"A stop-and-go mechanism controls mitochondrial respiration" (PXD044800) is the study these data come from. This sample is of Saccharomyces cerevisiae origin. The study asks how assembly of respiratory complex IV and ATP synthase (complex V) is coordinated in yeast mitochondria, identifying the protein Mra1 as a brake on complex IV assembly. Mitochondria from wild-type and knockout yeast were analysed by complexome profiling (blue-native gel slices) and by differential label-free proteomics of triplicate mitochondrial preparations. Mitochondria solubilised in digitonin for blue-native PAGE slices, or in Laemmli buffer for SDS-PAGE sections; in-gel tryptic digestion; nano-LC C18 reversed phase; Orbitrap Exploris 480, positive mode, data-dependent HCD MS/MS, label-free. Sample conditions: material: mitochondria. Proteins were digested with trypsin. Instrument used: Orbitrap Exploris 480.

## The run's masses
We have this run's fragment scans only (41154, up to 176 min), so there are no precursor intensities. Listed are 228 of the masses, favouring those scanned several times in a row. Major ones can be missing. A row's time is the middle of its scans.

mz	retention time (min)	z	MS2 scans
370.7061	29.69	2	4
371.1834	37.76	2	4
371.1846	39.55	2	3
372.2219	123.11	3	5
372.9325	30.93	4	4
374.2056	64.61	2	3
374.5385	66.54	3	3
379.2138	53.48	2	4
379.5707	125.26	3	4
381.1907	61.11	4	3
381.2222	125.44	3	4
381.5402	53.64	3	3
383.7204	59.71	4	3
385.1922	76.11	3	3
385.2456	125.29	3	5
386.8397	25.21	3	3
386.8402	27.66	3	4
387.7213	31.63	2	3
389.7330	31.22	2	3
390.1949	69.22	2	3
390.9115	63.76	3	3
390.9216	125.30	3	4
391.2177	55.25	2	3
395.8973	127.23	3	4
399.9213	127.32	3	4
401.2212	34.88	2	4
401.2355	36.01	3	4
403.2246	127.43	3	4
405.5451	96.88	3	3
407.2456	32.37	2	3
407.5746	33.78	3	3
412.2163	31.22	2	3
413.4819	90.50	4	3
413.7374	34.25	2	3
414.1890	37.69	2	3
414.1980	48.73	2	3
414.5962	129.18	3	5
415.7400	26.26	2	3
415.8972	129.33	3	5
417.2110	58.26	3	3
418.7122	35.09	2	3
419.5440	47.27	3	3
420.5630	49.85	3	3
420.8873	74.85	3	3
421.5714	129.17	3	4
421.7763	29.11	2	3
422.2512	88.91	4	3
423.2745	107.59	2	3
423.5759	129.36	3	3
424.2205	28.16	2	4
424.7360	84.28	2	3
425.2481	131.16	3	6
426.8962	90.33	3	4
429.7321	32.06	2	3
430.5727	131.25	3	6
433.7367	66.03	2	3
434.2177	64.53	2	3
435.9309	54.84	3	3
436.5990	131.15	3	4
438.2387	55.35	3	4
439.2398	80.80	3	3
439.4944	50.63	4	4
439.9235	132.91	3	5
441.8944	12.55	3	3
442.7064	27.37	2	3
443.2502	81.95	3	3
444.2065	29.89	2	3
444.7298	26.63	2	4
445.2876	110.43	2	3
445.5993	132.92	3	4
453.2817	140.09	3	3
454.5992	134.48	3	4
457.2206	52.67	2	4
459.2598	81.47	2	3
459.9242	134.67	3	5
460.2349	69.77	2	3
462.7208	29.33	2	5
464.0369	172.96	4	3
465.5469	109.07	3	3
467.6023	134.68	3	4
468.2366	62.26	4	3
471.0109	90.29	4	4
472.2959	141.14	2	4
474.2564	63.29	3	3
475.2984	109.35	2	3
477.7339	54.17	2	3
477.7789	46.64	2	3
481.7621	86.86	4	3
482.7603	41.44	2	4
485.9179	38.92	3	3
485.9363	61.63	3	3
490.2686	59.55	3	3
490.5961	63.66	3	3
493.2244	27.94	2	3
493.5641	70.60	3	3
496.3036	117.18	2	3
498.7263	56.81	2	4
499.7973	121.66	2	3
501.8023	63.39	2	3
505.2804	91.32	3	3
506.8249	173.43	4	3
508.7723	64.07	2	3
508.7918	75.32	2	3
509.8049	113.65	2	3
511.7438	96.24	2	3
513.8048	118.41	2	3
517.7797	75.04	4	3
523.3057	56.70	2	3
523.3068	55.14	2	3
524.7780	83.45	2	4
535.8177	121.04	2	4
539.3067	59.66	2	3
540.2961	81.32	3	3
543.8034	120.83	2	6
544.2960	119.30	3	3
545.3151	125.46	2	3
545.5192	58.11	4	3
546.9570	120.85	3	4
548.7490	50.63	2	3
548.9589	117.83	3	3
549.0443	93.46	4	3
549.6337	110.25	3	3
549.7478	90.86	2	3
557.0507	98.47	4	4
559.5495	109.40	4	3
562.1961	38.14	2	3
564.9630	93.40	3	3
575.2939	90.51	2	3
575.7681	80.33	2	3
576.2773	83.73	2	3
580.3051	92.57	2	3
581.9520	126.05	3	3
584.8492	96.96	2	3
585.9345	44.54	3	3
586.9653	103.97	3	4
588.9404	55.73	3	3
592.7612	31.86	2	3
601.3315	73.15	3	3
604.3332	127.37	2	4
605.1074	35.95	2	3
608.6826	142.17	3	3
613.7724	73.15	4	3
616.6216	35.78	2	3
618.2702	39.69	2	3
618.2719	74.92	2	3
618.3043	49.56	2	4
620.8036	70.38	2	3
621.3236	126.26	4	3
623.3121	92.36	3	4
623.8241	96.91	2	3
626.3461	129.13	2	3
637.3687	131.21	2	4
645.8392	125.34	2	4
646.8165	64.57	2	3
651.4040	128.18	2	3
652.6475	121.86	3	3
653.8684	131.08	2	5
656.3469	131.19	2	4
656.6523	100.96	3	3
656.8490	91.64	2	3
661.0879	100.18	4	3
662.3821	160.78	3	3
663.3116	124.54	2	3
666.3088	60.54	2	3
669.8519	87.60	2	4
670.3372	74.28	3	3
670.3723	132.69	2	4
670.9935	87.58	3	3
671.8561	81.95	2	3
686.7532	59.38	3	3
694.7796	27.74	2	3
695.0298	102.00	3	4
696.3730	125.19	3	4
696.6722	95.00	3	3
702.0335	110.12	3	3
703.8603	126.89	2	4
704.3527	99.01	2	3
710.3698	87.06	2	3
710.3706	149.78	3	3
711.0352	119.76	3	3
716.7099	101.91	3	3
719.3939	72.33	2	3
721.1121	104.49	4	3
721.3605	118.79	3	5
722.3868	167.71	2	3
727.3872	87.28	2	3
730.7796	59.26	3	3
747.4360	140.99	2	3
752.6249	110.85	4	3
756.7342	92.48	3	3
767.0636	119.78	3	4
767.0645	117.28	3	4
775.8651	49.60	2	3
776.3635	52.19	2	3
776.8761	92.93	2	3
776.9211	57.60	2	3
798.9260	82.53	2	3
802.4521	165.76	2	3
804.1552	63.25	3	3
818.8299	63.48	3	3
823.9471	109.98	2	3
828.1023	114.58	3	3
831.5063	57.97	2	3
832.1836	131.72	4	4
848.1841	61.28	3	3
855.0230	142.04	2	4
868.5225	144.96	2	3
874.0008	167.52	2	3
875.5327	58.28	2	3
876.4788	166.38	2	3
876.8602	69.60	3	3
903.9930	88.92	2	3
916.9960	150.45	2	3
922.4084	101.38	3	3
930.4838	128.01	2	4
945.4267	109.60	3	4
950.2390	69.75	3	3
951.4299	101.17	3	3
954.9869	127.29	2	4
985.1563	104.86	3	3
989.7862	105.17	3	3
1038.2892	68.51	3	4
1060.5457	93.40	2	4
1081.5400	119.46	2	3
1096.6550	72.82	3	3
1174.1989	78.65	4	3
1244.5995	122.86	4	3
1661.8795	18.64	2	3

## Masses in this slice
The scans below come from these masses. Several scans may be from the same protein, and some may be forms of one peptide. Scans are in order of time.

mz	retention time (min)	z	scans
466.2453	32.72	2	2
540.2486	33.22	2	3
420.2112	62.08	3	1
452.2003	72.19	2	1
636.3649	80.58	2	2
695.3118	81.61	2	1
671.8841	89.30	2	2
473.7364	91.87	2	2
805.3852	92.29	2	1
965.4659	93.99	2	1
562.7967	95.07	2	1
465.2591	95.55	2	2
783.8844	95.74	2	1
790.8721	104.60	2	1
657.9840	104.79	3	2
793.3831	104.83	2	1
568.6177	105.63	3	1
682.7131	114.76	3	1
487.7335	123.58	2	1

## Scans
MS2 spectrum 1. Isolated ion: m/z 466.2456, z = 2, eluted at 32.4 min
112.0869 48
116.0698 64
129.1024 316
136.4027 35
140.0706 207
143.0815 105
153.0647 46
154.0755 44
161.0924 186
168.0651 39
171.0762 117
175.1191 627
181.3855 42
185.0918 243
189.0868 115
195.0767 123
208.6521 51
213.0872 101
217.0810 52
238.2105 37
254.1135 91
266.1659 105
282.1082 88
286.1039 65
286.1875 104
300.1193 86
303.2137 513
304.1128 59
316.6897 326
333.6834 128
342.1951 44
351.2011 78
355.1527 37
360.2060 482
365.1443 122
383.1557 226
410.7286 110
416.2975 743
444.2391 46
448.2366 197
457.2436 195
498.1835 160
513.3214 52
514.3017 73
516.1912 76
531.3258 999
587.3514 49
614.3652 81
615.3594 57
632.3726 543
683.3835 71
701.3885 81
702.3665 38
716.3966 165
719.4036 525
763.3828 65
Peaks accounted for:
112.0869 → Imm-R-NH3
161.0924 → int TS-CO
171.0762 → int TS-H2O
175.1191 → y1
185.0918 → a2
189.0868 → int TS
195.0767 → b2-H2O
213.0872 → b2
217.0810 → int TD
266.1659 → y4 2+
282.1082 → b3-H2O
286.1039 → int STD-H2O
286.1875 → y2-NH3
300.1193 → b3
303.2137 → y2
304.1128 → int STD
316.6897 → y5 2+
351.2011 → y6-H2O 2+
360.2060 → y6 2+
383.1557 → b4-H2O
410.7286 → y7 2+
416.2975 → y3
457.2436 → parent-H2O 2+
498.1835 → b5-H2O
514.3017 → y4-NH3
516.1912 → b5
531.3258 → y4
614.3652 → y5-H2O
632.3726 → y5
701.3885 → y6-H2O
719.4036 → y6
Peptide call: (-17.03)-QTSTDIKR
Match confidence: 99%
Protein: Mitochondrial import inner membrane translocase subunit TIM50 (TIM50, Q02776)

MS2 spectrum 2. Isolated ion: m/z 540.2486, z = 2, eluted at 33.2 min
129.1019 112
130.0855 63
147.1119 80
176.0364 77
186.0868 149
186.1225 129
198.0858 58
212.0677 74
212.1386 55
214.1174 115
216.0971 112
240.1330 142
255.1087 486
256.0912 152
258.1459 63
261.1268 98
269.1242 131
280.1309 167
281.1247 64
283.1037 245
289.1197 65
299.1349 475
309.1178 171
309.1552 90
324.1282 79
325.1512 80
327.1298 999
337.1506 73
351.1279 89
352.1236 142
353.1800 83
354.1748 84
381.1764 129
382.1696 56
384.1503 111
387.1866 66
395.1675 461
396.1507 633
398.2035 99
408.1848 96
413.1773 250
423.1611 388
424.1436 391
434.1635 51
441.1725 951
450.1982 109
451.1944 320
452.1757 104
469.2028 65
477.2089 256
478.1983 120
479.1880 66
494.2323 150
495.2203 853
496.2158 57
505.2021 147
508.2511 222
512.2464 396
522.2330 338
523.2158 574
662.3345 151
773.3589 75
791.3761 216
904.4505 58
Peaks accounted for:
129.1019 → y1-H2O
130.0855 → y1-NH3
147.1119 → y1
176.0364 → b1
258.1459 → y2-H2O
261.1268 → a2
289.1197 → b2
387.1866 → y6-H2O 2+
508.2511 → parent-CH4SO 2+
662.3345 → y5
773.3589 → y6-H2O
791.3761 → y6
904.4505 → y7
Peptide call: (+27.99)-M(+15.99)IEEEKEK
Match confidence: 40%
Alternatives: none of these (60%)
Protein: Mitochondrial import inner membrane translocase subunit TIM50 (TIM50, Q02776), if the peptide is right

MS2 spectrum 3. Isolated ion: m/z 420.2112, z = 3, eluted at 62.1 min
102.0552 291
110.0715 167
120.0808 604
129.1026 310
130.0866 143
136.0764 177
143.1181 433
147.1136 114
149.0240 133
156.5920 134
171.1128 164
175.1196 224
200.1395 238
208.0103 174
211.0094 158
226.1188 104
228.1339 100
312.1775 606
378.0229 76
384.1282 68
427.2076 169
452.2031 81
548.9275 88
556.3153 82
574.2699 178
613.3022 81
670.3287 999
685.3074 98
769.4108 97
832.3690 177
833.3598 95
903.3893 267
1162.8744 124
Peaks accounted for:
102.0552 → Imm-E
110.0715 → Imm-H
120.0808 → Imm-F
156.5920 → y2 2+
175.1196 → y1
200.1395 → int NL-CO
226.1188 → b2-NH3
228.1339 → int NL
312.1775 → y2
427.2076 → y3
452.2031 → y7 2+
556.3153 → b5
574.2699 → y4
685.3074 → y5-H2O
832.3690 → y6
903.3893 → y7
Peptide call: KNLAEEFDHR
Match confidence: 99%
Protein: Mitochondrial import inner membrane translocase subunit TIM50 (TIM50, Q02776)

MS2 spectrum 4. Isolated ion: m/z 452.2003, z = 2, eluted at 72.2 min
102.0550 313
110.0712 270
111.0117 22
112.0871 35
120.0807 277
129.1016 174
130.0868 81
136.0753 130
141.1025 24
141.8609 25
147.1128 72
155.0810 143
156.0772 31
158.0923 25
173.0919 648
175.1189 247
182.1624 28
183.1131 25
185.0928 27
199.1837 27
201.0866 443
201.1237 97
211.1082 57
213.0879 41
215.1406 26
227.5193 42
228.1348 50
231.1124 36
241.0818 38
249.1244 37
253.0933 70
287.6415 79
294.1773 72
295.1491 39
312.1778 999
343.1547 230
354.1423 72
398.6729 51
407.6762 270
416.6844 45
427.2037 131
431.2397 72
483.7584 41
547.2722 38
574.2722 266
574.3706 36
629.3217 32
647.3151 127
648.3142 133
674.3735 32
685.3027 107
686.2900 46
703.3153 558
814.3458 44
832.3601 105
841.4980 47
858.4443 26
Compared with scan 3, this peptide measures about 355.23 Da lighter. The peaks in common include that scan's y1, y2, y3, y4 and y6. Shifted by that mass: scan 3's b5 to 201.0866 (b2 here).
Peaks accounted for:
102.0550 → Imm-E
110.0712 → Imm-H
112.0871 → Imm-R-NH3
120.0807 → Imm-F
158.0923 → y1-NH3
173.0919 → a2
175.1189 → y1
201.0866 → b2
253.0933 → int DH
287.6415 → y4 2+
295.1491 → y2-NH3
312.1778 → y2
343.1547 → y5-H2O 2+
407.6762 → y6-H2O 2+
416.6844 → y6 2+
427.2037 → y3
574.2722 → y4
685.3027 → y5-H2O
686.2900 → y5-NH3
703.3153 → y5
814.3458 → y6-H2O
832.3601 → y6
Peptide call: AEEFDHR
Match confidence: 99%
Protein: Mitochondrial import inner membrane translocase subunit TIM50 (TIM50, Q02776)

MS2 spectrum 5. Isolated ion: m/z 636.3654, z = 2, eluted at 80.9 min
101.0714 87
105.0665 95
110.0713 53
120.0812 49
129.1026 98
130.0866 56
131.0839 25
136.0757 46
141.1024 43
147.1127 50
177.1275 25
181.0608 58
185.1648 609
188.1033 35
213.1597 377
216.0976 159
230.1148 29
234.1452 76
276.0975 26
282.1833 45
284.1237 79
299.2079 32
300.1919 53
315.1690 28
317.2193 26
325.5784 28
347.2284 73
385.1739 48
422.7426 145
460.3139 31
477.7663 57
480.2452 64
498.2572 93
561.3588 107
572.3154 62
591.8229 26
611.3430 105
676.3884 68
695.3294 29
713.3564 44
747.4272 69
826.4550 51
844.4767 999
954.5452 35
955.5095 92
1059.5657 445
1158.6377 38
Peaks accounted for:
101.0714 → Imm-Q
129.1026 → y1-H2O
130.0866 → y1-NH3
147.1127 → y1
185.1648 → a2
188.1033 → int SQ-CO
213.1597 → b2
216.0976 → int SQ
234.1452 → y2
282.1833 → b3-H2O
284.1237 → int PAD
300.1919 → b3
315.1690 → int VSQ
347.2284 → y3
385.1739 → int PADT
422.7426 → y8 2+
460.3139 → y4
477.7663 → y9-H2O 2+
498.2572 → int PADTL
561.3588 → y5
611.3430 → int PADTLL
676.3884 → y6
747.4272 → y7
844.4767 → y8
955.5095 → y9-NH3
1059.5657 → y10
1158.6377 → y11
Peptide call: IVSQPADTLLSK
Match confidence: 99%
Protein: Mitochondrial phosphate carrier protein (MIR1, P23641)

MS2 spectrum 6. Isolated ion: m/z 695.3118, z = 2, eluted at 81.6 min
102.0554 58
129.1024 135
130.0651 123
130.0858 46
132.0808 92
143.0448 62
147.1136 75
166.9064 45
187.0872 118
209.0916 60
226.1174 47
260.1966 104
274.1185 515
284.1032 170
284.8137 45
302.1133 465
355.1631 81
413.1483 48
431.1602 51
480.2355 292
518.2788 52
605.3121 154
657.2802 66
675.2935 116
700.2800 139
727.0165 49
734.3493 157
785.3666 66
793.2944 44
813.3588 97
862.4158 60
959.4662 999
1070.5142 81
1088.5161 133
Peaks accounted for:
102.0554 → Imm-E
129.1024 → y1-H2O
130.0858 → y1-NH3
147.1136 → y1
226.1174 → int PQ
260.1966 → y2
274.1185 → a2
284.1032 → b2-H2O
302.1133 → b2
355.1631 → int EPQ
413.1483 → b3-H2O
431.1602 → b3
480.2355 → y8 2+
518.2788 → y4
605.3121 → y5
700.2800 → int PQESEE
734.3493 → y6
862.4158 → y7
959.4662 → y8
1070.5142 → y9-H2O
1088.5161 → y9
Peptide call: DWEPQESEELK
Match confidence: 99%
Protein: Mitochondrial import inner membrane translocase subunit TIM50 (TIM50, Q02776)

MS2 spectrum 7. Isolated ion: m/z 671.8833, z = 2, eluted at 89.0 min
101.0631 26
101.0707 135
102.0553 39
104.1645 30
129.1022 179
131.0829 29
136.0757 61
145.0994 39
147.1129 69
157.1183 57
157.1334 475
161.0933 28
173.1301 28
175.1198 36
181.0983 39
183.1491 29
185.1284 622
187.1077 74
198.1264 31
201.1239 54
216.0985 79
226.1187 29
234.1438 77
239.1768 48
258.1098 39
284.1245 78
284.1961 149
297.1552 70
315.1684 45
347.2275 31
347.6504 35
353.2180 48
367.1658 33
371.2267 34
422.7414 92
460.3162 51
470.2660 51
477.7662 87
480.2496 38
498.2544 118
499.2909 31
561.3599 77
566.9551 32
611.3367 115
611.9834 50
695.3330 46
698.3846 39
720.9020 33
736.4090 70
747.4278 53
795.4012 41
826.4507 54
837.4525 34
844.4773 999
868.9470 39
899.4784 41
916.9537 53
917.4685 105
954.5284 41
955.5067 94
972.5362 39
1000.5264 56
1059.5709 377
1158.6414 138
Against scan 5, the neutral mass is about 71.04 Da heavier. Recurring here: scan 5's y3, y4, y5, y7, y8, y8 2+, y10 and y11. Moved by the same mass: scan 5's b2 to 284.1961 (b3 here), b3 to 371.2267 (b4 here).
Peaks accounted for:
101.0707 → Imm-Q
129.1022 → y1-H2O
147.1129 → y1
157.1334 → a2
173.1301 → int LS-CO
185.1284 → b2
187.1077 → int VS
201.1239 → int LS
216.0985 → int SQ
226.1187 → int QP
234.1438 → y2
284.1245 → int PAD
284.1961 → b3
297.1552 → int QPA
315.1684 → int VSQ
347.2275 → y3
353.2180 → b4-H2O
371.2267 → b4
422.7414 → y8 2+
460.3162 → y4
477.7662 → y9-H2O 2+
498.2544 → int PADTL
499.2909 → b5
561.3599 → y5
611.3367 → int PADTLL
747.4278 → y7
844.4773 → y8
954.5284 → y9-H2O
955.5067 → y9-NH3
972.5362 → y9
1059.5709 → y10
1158.6414 → y11
Peptide call: AIVSQPADTLLSK
Match confidence: 99%
Protein: Mitochondrial phosphate carrier protein (MIR1, P23641)

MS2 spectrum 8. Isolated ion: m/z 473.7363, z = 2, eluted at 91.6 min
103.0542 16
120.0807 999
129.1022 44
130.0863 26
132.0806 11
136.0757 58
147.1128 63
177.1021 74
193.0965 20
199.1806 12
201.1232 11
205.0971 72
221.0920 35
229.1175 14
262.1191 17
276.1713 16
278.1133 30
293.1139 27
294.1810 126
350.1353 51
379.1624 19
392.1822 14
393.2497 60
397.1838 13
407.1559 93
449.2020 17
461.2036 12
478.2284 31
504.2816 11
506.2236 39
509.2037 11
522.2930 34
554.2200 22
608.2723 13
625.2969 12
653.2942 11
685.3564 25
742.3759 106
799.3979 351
Peaks accounted for:
120.0807 → Imm-F
129.1022 → y1-H2O
130.0863 → y1-NH3
136.0757 → Imm-Y
147.1128 → y1
177.1021 → a2
193.0965 → int GY-CO
201.1232 → int EV-CO
205.0971 → b2
221.0920 → int GY
229.1175 → int EV
262.1191 → b3
276.1713 → y2-H2O
278.1133 → int GGY
293.1139 → int YE
294.1810 → y2
350.1353 → int GYE
392.1822 → int YEV
393.2497 → y3
407.1559 → int GGYE
449.2020 → int GYEV
504.2816 → y4-H2O
522.2930 → y4
554.2200 → b5
625.2969 → a6
653.2942 → b6
685.3564 → y5
742.3759 → y6
799.3979 → y7
Peptide call: FGGYEVFK
Match confidence: 99%
Protein: Mitochondrial phosphate carrier protein (MIR1, P23641)

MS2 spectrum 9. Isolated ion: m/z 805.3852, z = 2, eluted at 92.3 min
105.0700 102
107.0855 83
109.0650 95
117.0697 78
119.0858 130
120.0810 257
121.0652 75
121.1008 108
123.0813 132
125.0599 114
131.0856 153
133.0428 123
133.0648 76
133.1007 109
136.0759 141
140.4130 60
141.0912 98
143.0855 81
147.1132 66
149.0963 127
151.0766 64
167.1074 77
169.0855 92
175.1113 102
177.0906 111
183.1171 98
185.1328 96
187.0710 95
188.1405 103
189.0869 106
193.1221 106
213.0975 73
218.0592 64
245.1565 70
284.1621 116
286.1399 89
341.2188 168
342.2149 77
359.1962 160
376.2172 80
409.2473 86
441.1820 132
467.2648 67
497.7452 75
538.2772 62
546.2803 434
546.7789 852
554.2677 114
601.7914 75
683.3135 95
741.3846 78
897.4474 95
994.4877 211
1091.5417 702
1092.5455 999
Peaks accounted for:
133.0428 → Imm-C(cam)
189.0869 → b2
213.0975 → y1
284.1621 → b3-H2O
359.1962 → b4
409.2473 → int PPTI
441.1820 → y5
497.7452 → y10 2+
546.2803 → y11 2+
554.2677 → y6
683.3135 → y7
897.4474 → y9
994.4877 → y10
1091.5417 → y11
Peptide call: STLGC(+57.02)PPTIEIGGGGH(+57.02)
Match confidence: 70%
Alternatives: none of these (30%)
Protein: Mitochondrial phosphate carrier protein (MIR1, P23641), if the peptide is right

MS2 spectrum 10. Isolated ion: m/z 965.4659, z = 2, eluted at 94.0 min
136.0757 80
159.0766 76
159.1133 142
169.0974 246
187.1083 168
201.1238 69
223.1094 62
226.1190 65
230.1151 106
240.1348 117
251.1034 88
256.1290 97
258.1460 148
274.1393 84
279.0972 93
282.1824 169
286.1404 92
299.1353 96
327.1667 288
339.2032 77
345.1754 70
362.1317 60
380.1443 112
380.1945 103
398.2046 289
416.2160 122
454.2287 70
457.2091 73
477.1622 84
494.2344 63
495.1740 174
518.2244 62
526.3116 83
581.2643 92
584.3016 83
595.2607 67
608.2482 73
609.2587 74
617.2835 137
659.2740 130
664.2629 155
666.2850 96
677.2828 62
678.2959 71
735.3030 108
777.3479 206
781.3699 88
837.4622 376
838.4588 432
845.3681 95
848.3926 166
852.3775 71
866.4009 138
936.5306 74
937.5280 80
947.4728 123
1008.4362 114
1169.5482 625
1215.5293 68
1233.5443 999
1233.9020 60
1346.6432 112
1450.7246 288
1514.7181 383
Peaks accounted for:
136.0757 → Imm-Y
159.0766 → int SA
159.1133 → a2
169.0974 → b2-H2O
187.1083 → b2
223.1094 → int YS-CO
226.1190 → int PQ
230.1151 → int SAA
240.1348 → int AAP
251.1034 → int YS
256.1290 → b3-H2O
258.1460 → int VSA
274.1393 → b3
279.0972 → int DY
282.1824 → int PAI
327.1667 → b4-H2O
339.2032 → int IPQ
345.1754 → b4
398.2046 → b5-H2O
416.2160 → b5
457.2091 → y3
584.3016 → b7
617.2835 → y10 2+
659.2740 → y5
781.3699 → y7-CH4SO
845.3681 → y7
1008.4362 → y8
1169.5482 → y10-CH4SO
1215.5293 → y10-H2O
1233.5443 → y10
1346.6432 → y11
1450.7246 → y13-CH4SO
1514.7181 → y13
Peptide call: SVSAAPAIPQYSVSDYM(+15.99)K
Match confidence: 99%
Protein: Mitochondrial phosphate carrier protein (MIR1, P23641)

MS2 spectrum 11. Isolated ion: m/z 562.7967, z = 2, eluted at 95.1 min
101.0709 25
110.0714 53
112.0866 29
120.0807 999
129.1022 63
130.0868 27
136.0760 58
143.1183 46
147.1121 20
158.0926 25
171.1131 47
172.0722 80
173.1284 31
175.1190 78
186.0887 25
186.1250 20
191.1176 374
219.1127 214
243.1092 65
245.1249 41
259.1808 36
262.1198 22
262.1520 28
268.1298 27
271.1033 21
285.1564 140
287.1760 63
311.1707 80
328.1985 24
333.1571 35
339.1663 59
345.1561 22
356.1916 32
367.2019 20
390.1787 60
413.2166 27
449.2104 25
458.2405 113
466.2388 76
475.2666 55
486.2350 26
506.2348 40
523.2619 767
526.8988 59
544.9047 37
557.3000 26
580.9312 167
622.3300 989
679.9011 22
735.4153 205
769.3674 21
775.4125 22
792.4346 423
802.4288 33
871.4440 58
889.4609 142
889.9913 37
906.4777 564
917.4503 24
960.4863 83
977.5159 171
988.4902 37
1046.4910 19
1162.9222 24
Peaks accounted for:
112.0866 → Imm-R-NH3
120.0807 → Imm-F
143.1183 → int GL-CO
158.0926 → y1-NH3
171.1131 → int GL
172.0722 → int NG
175.1190 → y1
186.0887 → int AN
191.1176 → a2
219.1127 → b2
243.1092 → int ANG
245.1249 → y2-NH3
262.1198 → int GGF
262.1520 → y2
285.1564 → int NGL
333.1571 → b3
356.1916 → int ANGL
390.1787 → b4
449.2104 → y4-NH3
466.2388 → y4
486.2350 → b5-NH3
506.2348 → y5-NH3
523.2619 → y5
622.3300 → y6
735.4153 → y7
775.4125 → y8-NH3
792.4346 → y8
889.4609 → y9-NH3
906.4777 → y9
960.4863 → y10-NH3
977.5159 → y10
Peptide call: FANGLVGGFSR
Match confidence: 99%
Protein: Mitochondrial phosphate carrier protein (MIR1, P23641)

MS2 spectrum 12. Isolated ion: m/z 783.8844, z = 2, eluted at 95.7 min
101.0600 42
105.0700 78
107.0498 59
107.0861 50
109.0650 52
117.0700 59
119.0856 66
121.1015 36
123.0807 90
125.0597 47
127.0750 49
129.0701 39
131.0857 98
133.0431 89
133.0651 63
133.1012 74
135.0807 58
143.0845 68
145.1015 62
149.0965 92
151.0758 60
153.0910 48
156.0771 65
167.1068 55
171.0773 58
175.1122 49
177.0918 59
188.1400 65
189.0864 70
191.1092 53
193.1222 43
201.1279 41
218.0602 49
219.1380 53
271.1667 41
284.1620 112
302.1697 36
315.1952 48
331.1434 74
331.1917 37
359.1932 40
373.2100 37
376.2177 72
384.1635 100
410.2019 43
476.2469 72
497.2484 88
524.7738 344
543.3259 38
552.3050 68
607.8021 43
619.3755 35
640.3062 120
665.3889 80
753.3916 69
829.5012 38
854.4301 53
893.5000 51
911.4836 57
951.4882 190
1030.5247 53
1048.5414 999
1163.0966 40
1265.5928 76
Peaks accounted for:
133.0431 → Imm-C(cam)
156.0771 → y1
171.0773 → b2-H2O
189.0864 → b2
218.0602 → int GC(+57.02)
284.1620 → b3-H2O
302.1697 → b3
331.1434 → int LGC(+57.02)
359.1932 → b4
384.1635 → y5
476.2469 → y10 2+
497.2484 → y6
524.7738 → y11 2+
552.3050 → int PPTIE(+14.02)
640.3062 → y7
665.3889 → int PPTIE(+14.02)I
753.3916 → y8
854.4301 → y9
951.4882 → y10
1030.5247 → y11-H2O
1048.5414 → y11
1265.5928 → y13
Peptide call: STLGC(+57.02)PPTIE(+14.02)IGGGGH
Match confidence: 90%
Protein: Mitochondrial phosphate carrier protein (MIR1, P23641)

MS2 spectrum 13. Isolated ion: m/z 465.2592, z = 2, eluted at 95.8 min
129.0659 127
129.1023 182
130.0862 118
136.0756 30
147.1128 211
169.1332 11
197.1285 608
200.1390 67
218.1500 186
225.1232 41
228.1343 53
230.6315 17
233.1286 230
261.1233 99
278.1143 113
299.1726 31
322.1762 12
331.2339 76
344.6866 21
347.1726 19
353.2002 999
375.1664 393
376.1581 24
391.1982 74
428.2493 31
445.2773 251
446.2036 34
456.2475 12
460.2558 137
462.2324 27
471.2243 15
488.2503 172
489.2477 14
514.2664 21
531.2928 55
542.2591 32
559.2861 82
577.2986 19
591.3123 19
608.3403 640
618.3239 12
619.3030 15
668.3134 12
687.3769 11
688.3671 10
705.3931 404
Peaks accounted for:
129.1023 → y1-H2O
130.0862 → y1-NH3
136.0756 → Imm-Y
147.1128 → y1
197.1285 → a2
200.1390 → y2-H2O
218.1500 → y2
225.1232 → b2
228.1343 → int NI
233.1286 → int PY-CO
261.1233 → int PY
278.1143 → int YN
299.1726 → int NIA
322.1762 → b3
331.2339 → y3
344.6866 → y6-NH3 2+
353.2002 → y6 2+
375.1664 → int PYN
391.1982 → int YNI
428.2493 → y4-NH3
445.2773 → y4
462.2324 → int YNIA
488.2503 → int IPYN
559.2861 → int PYNIA
591.3123 → y5-NH3
608.3403 → y5
688.3671 → y6-NH3
705.3931 → y6
Peptide call: (-17.03)-QIPYNIAK
Match confidence: 99%
Protein: Mitochondrial phosphate carrier protein (MIR1, P23641)

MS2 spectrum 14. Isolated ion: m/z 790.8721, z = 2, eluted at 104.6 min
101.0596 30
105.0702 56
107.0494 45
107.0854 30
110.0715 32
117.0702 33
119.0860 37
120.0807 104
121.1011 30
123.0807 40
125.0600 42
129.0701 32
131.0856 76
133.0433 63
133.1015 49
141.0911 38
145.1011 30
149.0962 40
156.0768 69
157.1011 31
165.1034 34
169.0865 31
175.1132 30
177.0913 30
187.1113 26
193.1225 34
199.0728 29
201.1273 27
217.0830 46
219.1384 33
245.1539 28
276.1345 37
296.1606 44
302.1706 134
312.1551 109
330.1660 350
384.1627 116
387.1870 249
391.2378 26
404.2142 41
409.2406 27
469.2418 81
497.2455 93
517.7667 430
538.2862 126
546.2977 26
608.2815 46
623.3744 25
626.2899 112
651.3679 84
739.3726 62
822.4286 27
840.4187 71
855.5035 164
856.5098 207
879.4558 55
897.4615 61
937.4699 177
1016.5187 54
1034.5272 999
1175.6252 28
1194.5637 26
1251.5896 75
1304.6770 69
Compared with scan 12, the neutral mass is about 13.98 Da heavier. The peaks in common include that scan's y1, y5 and y6.
Peaks accounted for:
110.0715 → Imm-H
133.0433 → Imm-C(cam)
156.0768 → y1
199.0728 → b2-H2O
217.0830 → b2
296.1606 → int PPT
302.1706 → a3
312.1551 → b3-H2O
330.1660 → b3
384.1627 → y5
387.1870 → b4
469.2418 → y10 2+
497.2455 → y6
517.7667 → y11 2+
538.2862 → int PPTIE
608.2815 → y7-H2O
626.2899 → y7
651.3679 → int PPTIEI
739.3726 → y8
840.4187 → y9
937.4699 → y10
1016.5187 → y11-H2O
1034.5272 → y11
1194.5637 → y12
1251.5896 → y13
Peptide call: (+27.99)-STLGC(+57.02)PPTIEIGGGGH
Match confidence: 90%
Protein: Mitochondrial phosphate carrier protein (MIR1, P23641)

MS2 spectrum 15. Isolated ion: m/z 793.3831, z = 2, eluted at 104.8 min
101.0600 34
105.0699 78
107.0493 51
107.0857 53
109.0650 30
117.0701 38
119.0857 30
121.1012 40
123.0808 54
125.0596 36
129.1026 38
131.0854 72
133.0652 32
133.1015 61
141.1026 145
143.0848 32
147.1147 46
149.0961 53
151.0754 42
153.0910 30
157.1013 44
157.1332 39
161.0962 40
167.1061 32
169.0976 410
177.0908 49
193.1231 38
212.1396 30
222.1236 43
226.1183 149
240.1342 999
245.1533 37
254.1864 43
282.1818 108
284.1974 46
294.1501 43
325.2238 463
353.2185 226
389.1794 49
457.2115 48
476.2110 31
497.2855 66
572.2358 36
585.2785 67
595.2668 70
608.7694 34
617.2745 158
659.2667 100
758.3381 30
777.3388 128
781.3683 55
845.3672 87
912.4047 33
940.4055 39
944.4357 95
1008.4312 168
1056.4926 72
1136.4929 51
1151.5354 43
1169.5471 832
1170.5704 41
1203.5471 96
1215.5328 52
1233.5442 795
Compared with scan 10, this peptide measures about 344.17 Da lighter. Shared peaks include that scan's y3, y5, y7, y8, y10 and y10 2+. Shifted by that mass: scan 10's b7 to 240.1342 (b3 here).
Peaks accounted for:
129.1026 → y1-H2O
141.1026 → a2
147.1147 → y1
169.0976 → b2
212.1396 → a3
222.1236 → b3-H2O
226.1183 → int PQ
240.1342 → b3
282.1818 → int PAI
294.1501 → y2
325.2238 → a4
353.2185 → b4
389.1794 → int PQY
457.2115 → y3
476.2110 → int PQYS
572.2358 → y4
585.2785 → y10-CH4SO 2+
608.7694 → y10-NH3 2+
617.2745 → y10 2+
659.2667 → y5
758.3381 → y6
781.3683 → y7-CH4SO
845.3672 → y7
944.4357 → y8-CH4SO
1008.4312 → y8
1136.4929 → y9
1169.5471 → y10-CH4SO
1215.5328 → y10-H2O
1233.5442 → y10
Peptide call: APAIPQYSVSDYM(+15.99)K
Match confidence: 99%
Protein: Mitochondrial phosphate carrier protein (MIR1, P23641)

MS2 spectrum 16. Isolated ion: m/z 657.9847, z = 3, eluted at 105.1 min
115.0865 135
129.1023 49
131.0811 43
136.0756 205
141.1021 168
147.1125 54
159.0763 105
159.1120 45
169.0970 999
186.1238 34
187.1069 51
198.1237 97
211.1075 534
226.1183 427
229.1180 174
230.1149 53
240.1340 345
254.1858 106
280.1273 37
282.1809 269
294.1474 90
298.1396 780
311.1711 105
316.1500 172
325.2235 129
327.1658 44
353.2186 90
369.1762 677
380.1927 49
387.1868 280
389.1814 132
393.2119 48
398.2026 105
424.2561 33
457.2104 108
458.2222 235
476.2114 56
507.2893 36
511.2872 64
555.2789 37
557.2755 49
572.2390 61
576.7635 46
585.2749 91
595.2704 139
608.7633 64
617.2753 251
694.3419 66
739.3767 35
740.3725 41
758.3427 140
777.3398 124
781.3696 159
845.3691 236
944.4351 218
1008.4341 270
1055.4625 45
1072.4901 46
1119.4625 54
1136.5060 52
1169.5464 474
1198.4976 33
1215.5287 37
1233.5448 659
Compared with scan 10, the neutral mass is about 42.02 Da heavier. Shared peaks include scan 10's y3, y7, y8, y10 and y10 2+. Moved by the same mass: scan 10's b2 to 229.1180, b3 to 316.1500, b4 to 387.1868, b5 to 458.2222.
Peaks accounted for:
129.1023 → y1-H2O
131.0811 → int SA-CO
136.0756 → Imm-Y
141.1021 → int AP-CO
147.1125 → y1
159.0763 → int SA
159.1120 → int VS-CO
169.0970 → int AP
187.1069 → int VS
198.1237 → int PQ-CO
211.1075 → b2-H2O
226.1183 → int PQ
229.1180 → b2
230.1149 → int SAA
240.1340 → int AAP
282.1809 → int PAI
294.1474 → y2
298.1396 → b3-H2O
311.1711 → int AAPA
316.1500 → b3
327.1658 → int SAAP
353.2186 → int APAI
369.1762 → b4-H2O
387.1868 → b4
389.1814 → int PQY
393.2119 → y3-CH4SO
457.2104 → y3
458.2222 → b5
476.2114 → int PQYS
507.2893 → int PAIPQ
555.2789 → b6
572.2390 → y4
585.2749 → y10-CH4SO 2+
595.2704 → y5-CH4SO
608.7633 → y10-NH3 2+
617.2753 → y10 2+
694.3419 → y6-CH4SO
758.3427 → y6
781.3696 → y7-CH4SO
845.3691 → y7
944.4351 → y8-CH4SO
1008.4341 → y8
1072.4901 → y9-CH4SO
1119.4625 → y9-NH3
1169.5464 → y10-CH4SO
1215.5287 → y10-H2O
1233.5448 → y10
Peptide call: (+42.01)-SVSAAPAIPQYSVSDYM(+15.99)K
Match confidence: 99%
Protein: Mitochondrial phosphate carrier protein (MIR1, P23641)

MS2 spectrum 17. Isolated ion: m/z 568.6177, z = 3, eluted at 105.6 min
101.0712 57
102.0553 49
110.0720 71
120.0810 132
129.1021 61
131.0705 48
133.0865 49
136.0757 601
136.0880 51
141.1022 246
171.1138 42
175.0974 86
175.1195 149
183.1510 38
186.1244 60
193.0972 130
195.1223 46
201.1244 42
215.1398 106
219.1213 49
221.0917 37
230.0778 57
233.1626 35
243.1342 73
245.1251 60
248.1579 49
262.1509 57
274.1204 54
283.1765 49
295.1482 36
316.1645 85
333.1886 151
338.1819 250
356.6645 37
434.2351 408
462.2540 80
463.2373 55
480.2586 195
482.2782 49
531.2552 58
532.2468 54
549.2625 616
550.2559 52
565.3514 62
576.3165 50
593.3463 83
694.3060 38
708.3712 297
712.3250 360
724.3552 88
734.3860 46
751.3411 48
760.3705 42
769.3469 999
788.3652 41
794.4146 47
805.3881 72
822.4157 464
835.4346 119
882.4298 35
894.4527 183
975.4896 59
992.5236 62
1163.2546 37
Peaks accounted for:
120.0810 → Imm-F
136.0757 → Imm-Y
171.1138 → int LG
175.1195 → y1
193.0972 → int GY-CO
221.0917 → int GY
230.0778 → int DN
245.1251 → y2-NH3
262.1509 → y2
316.1645 → b2-NH3
333.1886 → b2
356.6645 → y6 2+
434.2351 → y4
462.2540 → b3-H2O
463.2373 → b3-NH3
480.2586 → b3
531.2552 → y5-H2O
549.2625 → y5
565.3514 → a4
576.3165 → b4-NH3
593.3463 → b4
708.3712 → b5
712.3250 → y6
751.3411 → y7-H2O
769.3469 → y7
794.4146 → a6
805.3881 → b6-NH3
822.4157 → b6
882.4298 → y8
975.4896 → b8-NH3
992.5236 → b8
Peptide call: K(+57.02)FFIDNLGYDTASR
Match confidence: 40%
Alternatives: (+57.02)-KFFIDNLGYDTASR (35%); none of these (25%)
Protein: Mitochondrial phosphate carrier protein (MIR1, P23641), if the peptide is right

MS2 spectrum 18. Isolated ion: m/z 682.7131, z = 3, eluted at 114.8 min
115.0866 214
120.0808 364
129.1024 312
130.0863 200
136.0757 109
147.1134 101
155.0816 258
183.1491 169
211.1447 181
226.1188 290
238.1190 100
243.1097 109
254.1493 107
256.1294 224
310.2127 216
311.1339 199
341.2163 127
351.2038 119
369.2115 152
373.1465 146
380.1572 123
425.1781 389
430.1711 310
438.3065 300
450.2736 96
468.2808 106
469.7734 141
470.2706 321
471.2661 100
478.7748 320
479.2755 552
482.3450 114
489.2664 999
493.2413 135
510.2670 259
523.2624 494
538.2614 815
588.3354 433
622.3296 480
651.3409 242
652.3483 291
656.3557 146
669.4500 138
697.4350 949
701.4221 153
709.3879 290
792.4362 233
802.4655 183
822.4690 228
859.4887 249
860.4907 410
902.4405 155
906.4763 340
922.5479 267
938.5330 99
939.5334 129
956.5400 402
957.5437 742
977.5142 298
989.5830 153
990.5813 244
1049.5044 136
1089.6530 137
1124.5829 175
Compared with scan 11, this peptide measures about 921.54 Da heavier. Shared peaks include scan 11's y5, y6, y8, y9 and y10.
Peaks accounted for:
120.0808 → Imm-F
243.1097 → int ANG
482.3450 → b4
489.2664 → y10 2+
523.2624 → y5
622.3296 → y6
656.3557 → b12 2+
697.4350 → b6
792.4362 → y8
906.4763 → y9
922.5479 → b8
977.5142 → y10
1124.5829 → y11
Peptide call: IRLVSQPQFANGLVGGFSR
Match confidence: 99%
Protein: Mitochondrial phosphate carrier protein (MIR1, P23641)

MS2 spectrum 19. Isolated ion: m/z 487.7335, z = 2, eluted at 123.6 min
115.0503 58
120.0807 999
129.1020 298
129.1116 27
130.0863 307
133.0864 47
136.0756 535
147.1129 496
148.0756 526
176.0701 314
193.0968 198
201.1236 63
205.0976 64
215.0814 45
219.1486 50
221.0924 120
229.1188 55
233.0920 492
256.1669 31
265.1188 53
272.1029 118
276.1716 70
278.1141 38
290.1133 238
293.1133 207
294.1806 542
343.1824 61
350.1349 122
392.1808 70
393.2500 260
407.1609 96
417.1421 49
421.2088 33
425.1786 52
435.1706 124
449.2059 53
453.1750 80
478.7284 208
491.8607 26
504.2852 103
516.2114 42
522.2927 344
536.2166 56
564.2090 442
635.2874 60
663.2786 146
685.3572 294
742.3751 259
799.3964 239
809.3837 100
Against scan 8, this peptide measures about 27.99 Da heavier. Recurring here: scan 8's y1, y2, y3, y4, y5, y6 and y7. Moved by the same mass: that scan's b2 to 233.0920, b3 to 290.1133.
Peaks accounted for:
115.0503 → int GG
120.0807 → Imm-F
129.1020 → y1-H2O
130.0863 → y1-NH3
136.0756 → Imm-Y
147.1129 → y1
148.0756 → a1
176.0701 → b1
193.0968 → int GY-CO
201.1236 → int EV-CO
205.0976 → a2
215.0814 → b2-H2O
221.0924 → int GY
229.1188 → int EV
233.0920 → b2
265.1188 → int YE-CO
272.1029 → b3-H2O
276.1716 → y2-H2O
278.1141 → int GGY
290.1133 → b3
293.1133 → int YE
294.1806 → y2
343.1824 → y5 2+
350.1349 → int GYE
392.1808 → int YEV
393.2500 → y3
425.1786 → a4
435.1706 → b4-H2O
449.2059 → int GYEV
453.1750 → b4
478.7284 → parent-H2O 2+
504.2852 → y4-H2O
522.2927 → y4
564.2090 → b5-H2O
663.2786 → b6-H2O
685.3572 → y5
742.3751 → y6
799.3964 → y7
Peptide call: (+27.99)-FGGYEVFK
Match confidence: 90%
Protein: Mitochondrial phosphate carrier protein (MIR1, P23641)

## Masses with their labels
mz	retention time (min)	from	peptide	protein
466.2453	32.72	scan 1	(-17.03)-QTSTDIKR	TIM50
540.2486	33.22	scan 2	(+27.99)-M(+15.99)IEEEKEK (only a guess)	TIM50, if the peptide is right
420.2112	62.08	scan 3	KNLAEEFDHR	TIM50
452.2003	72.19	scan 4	AEEFDHR	TIM50
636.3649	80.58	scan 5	IVSQPADTLLSK	MIR1
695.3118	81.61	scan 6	DWEPQESEELK	TIM50
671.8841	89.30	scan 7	AIVSQPADTLLSK	MIR1
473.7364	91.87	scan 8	FGGYEVFK	MIR1
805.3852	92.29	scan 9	STLGC(+57.02)PPTIEIGGGGH(+57.02) (uncertain)	MIR1, if the peptide is right
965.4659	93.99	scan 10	SVSAAPAIPQYSVSDYM(+15.99)K	MIR1
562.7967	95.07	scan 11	FANGLVGGFSR	MIR1
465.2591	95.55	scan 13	(-17.03)-QIPYNIAK	MIR1
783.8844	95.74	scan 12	STLGC(+57.02)PPTIE(+14.02)IGGGGH	MIR1
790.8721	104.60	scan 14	(+27.99)-STLGC(+57.02)PPTIEIGGGGH	MIR1
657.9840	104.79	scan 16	(+42.01)-SVSAAPAIPQYSVSDYM(+15.99)K	MIR1
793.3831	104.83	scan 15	APAIPQYSVSDYM(+15.99)K	MIR1
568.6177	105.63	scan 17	K(+57.02)FFIDNLGYDTASR (only a guess)	MIR1, if the peptide is right
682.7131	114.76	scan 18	IRLVSQPQFANGLVGGFSR	MIR1
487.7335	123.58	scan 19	(+27.99)-FGGYEVFK	MIR1

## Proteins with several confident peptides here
- Scans 1, 3, 4 and 6: 4 peptides of Mitochondrial import inner membrane translocase subunit TIM50 (TIM50, Q02776). These scans cover residues 102-109, 134-144 and 349-358 of its 476 residues. Scan 2 may belong here too.
- Scans 5, 7, 8, 10, 11, 12, 13, 14, 15, 16, 18 and 19: 9 peptides of Mitochondrial phosphate carrier protein (MIR1, P23641). These scans cover residues 2-19, 91-98, 141-159, 180-187, 229-241 and 296-311 of its 311 residues. Scans 9 and 17 may belong here too.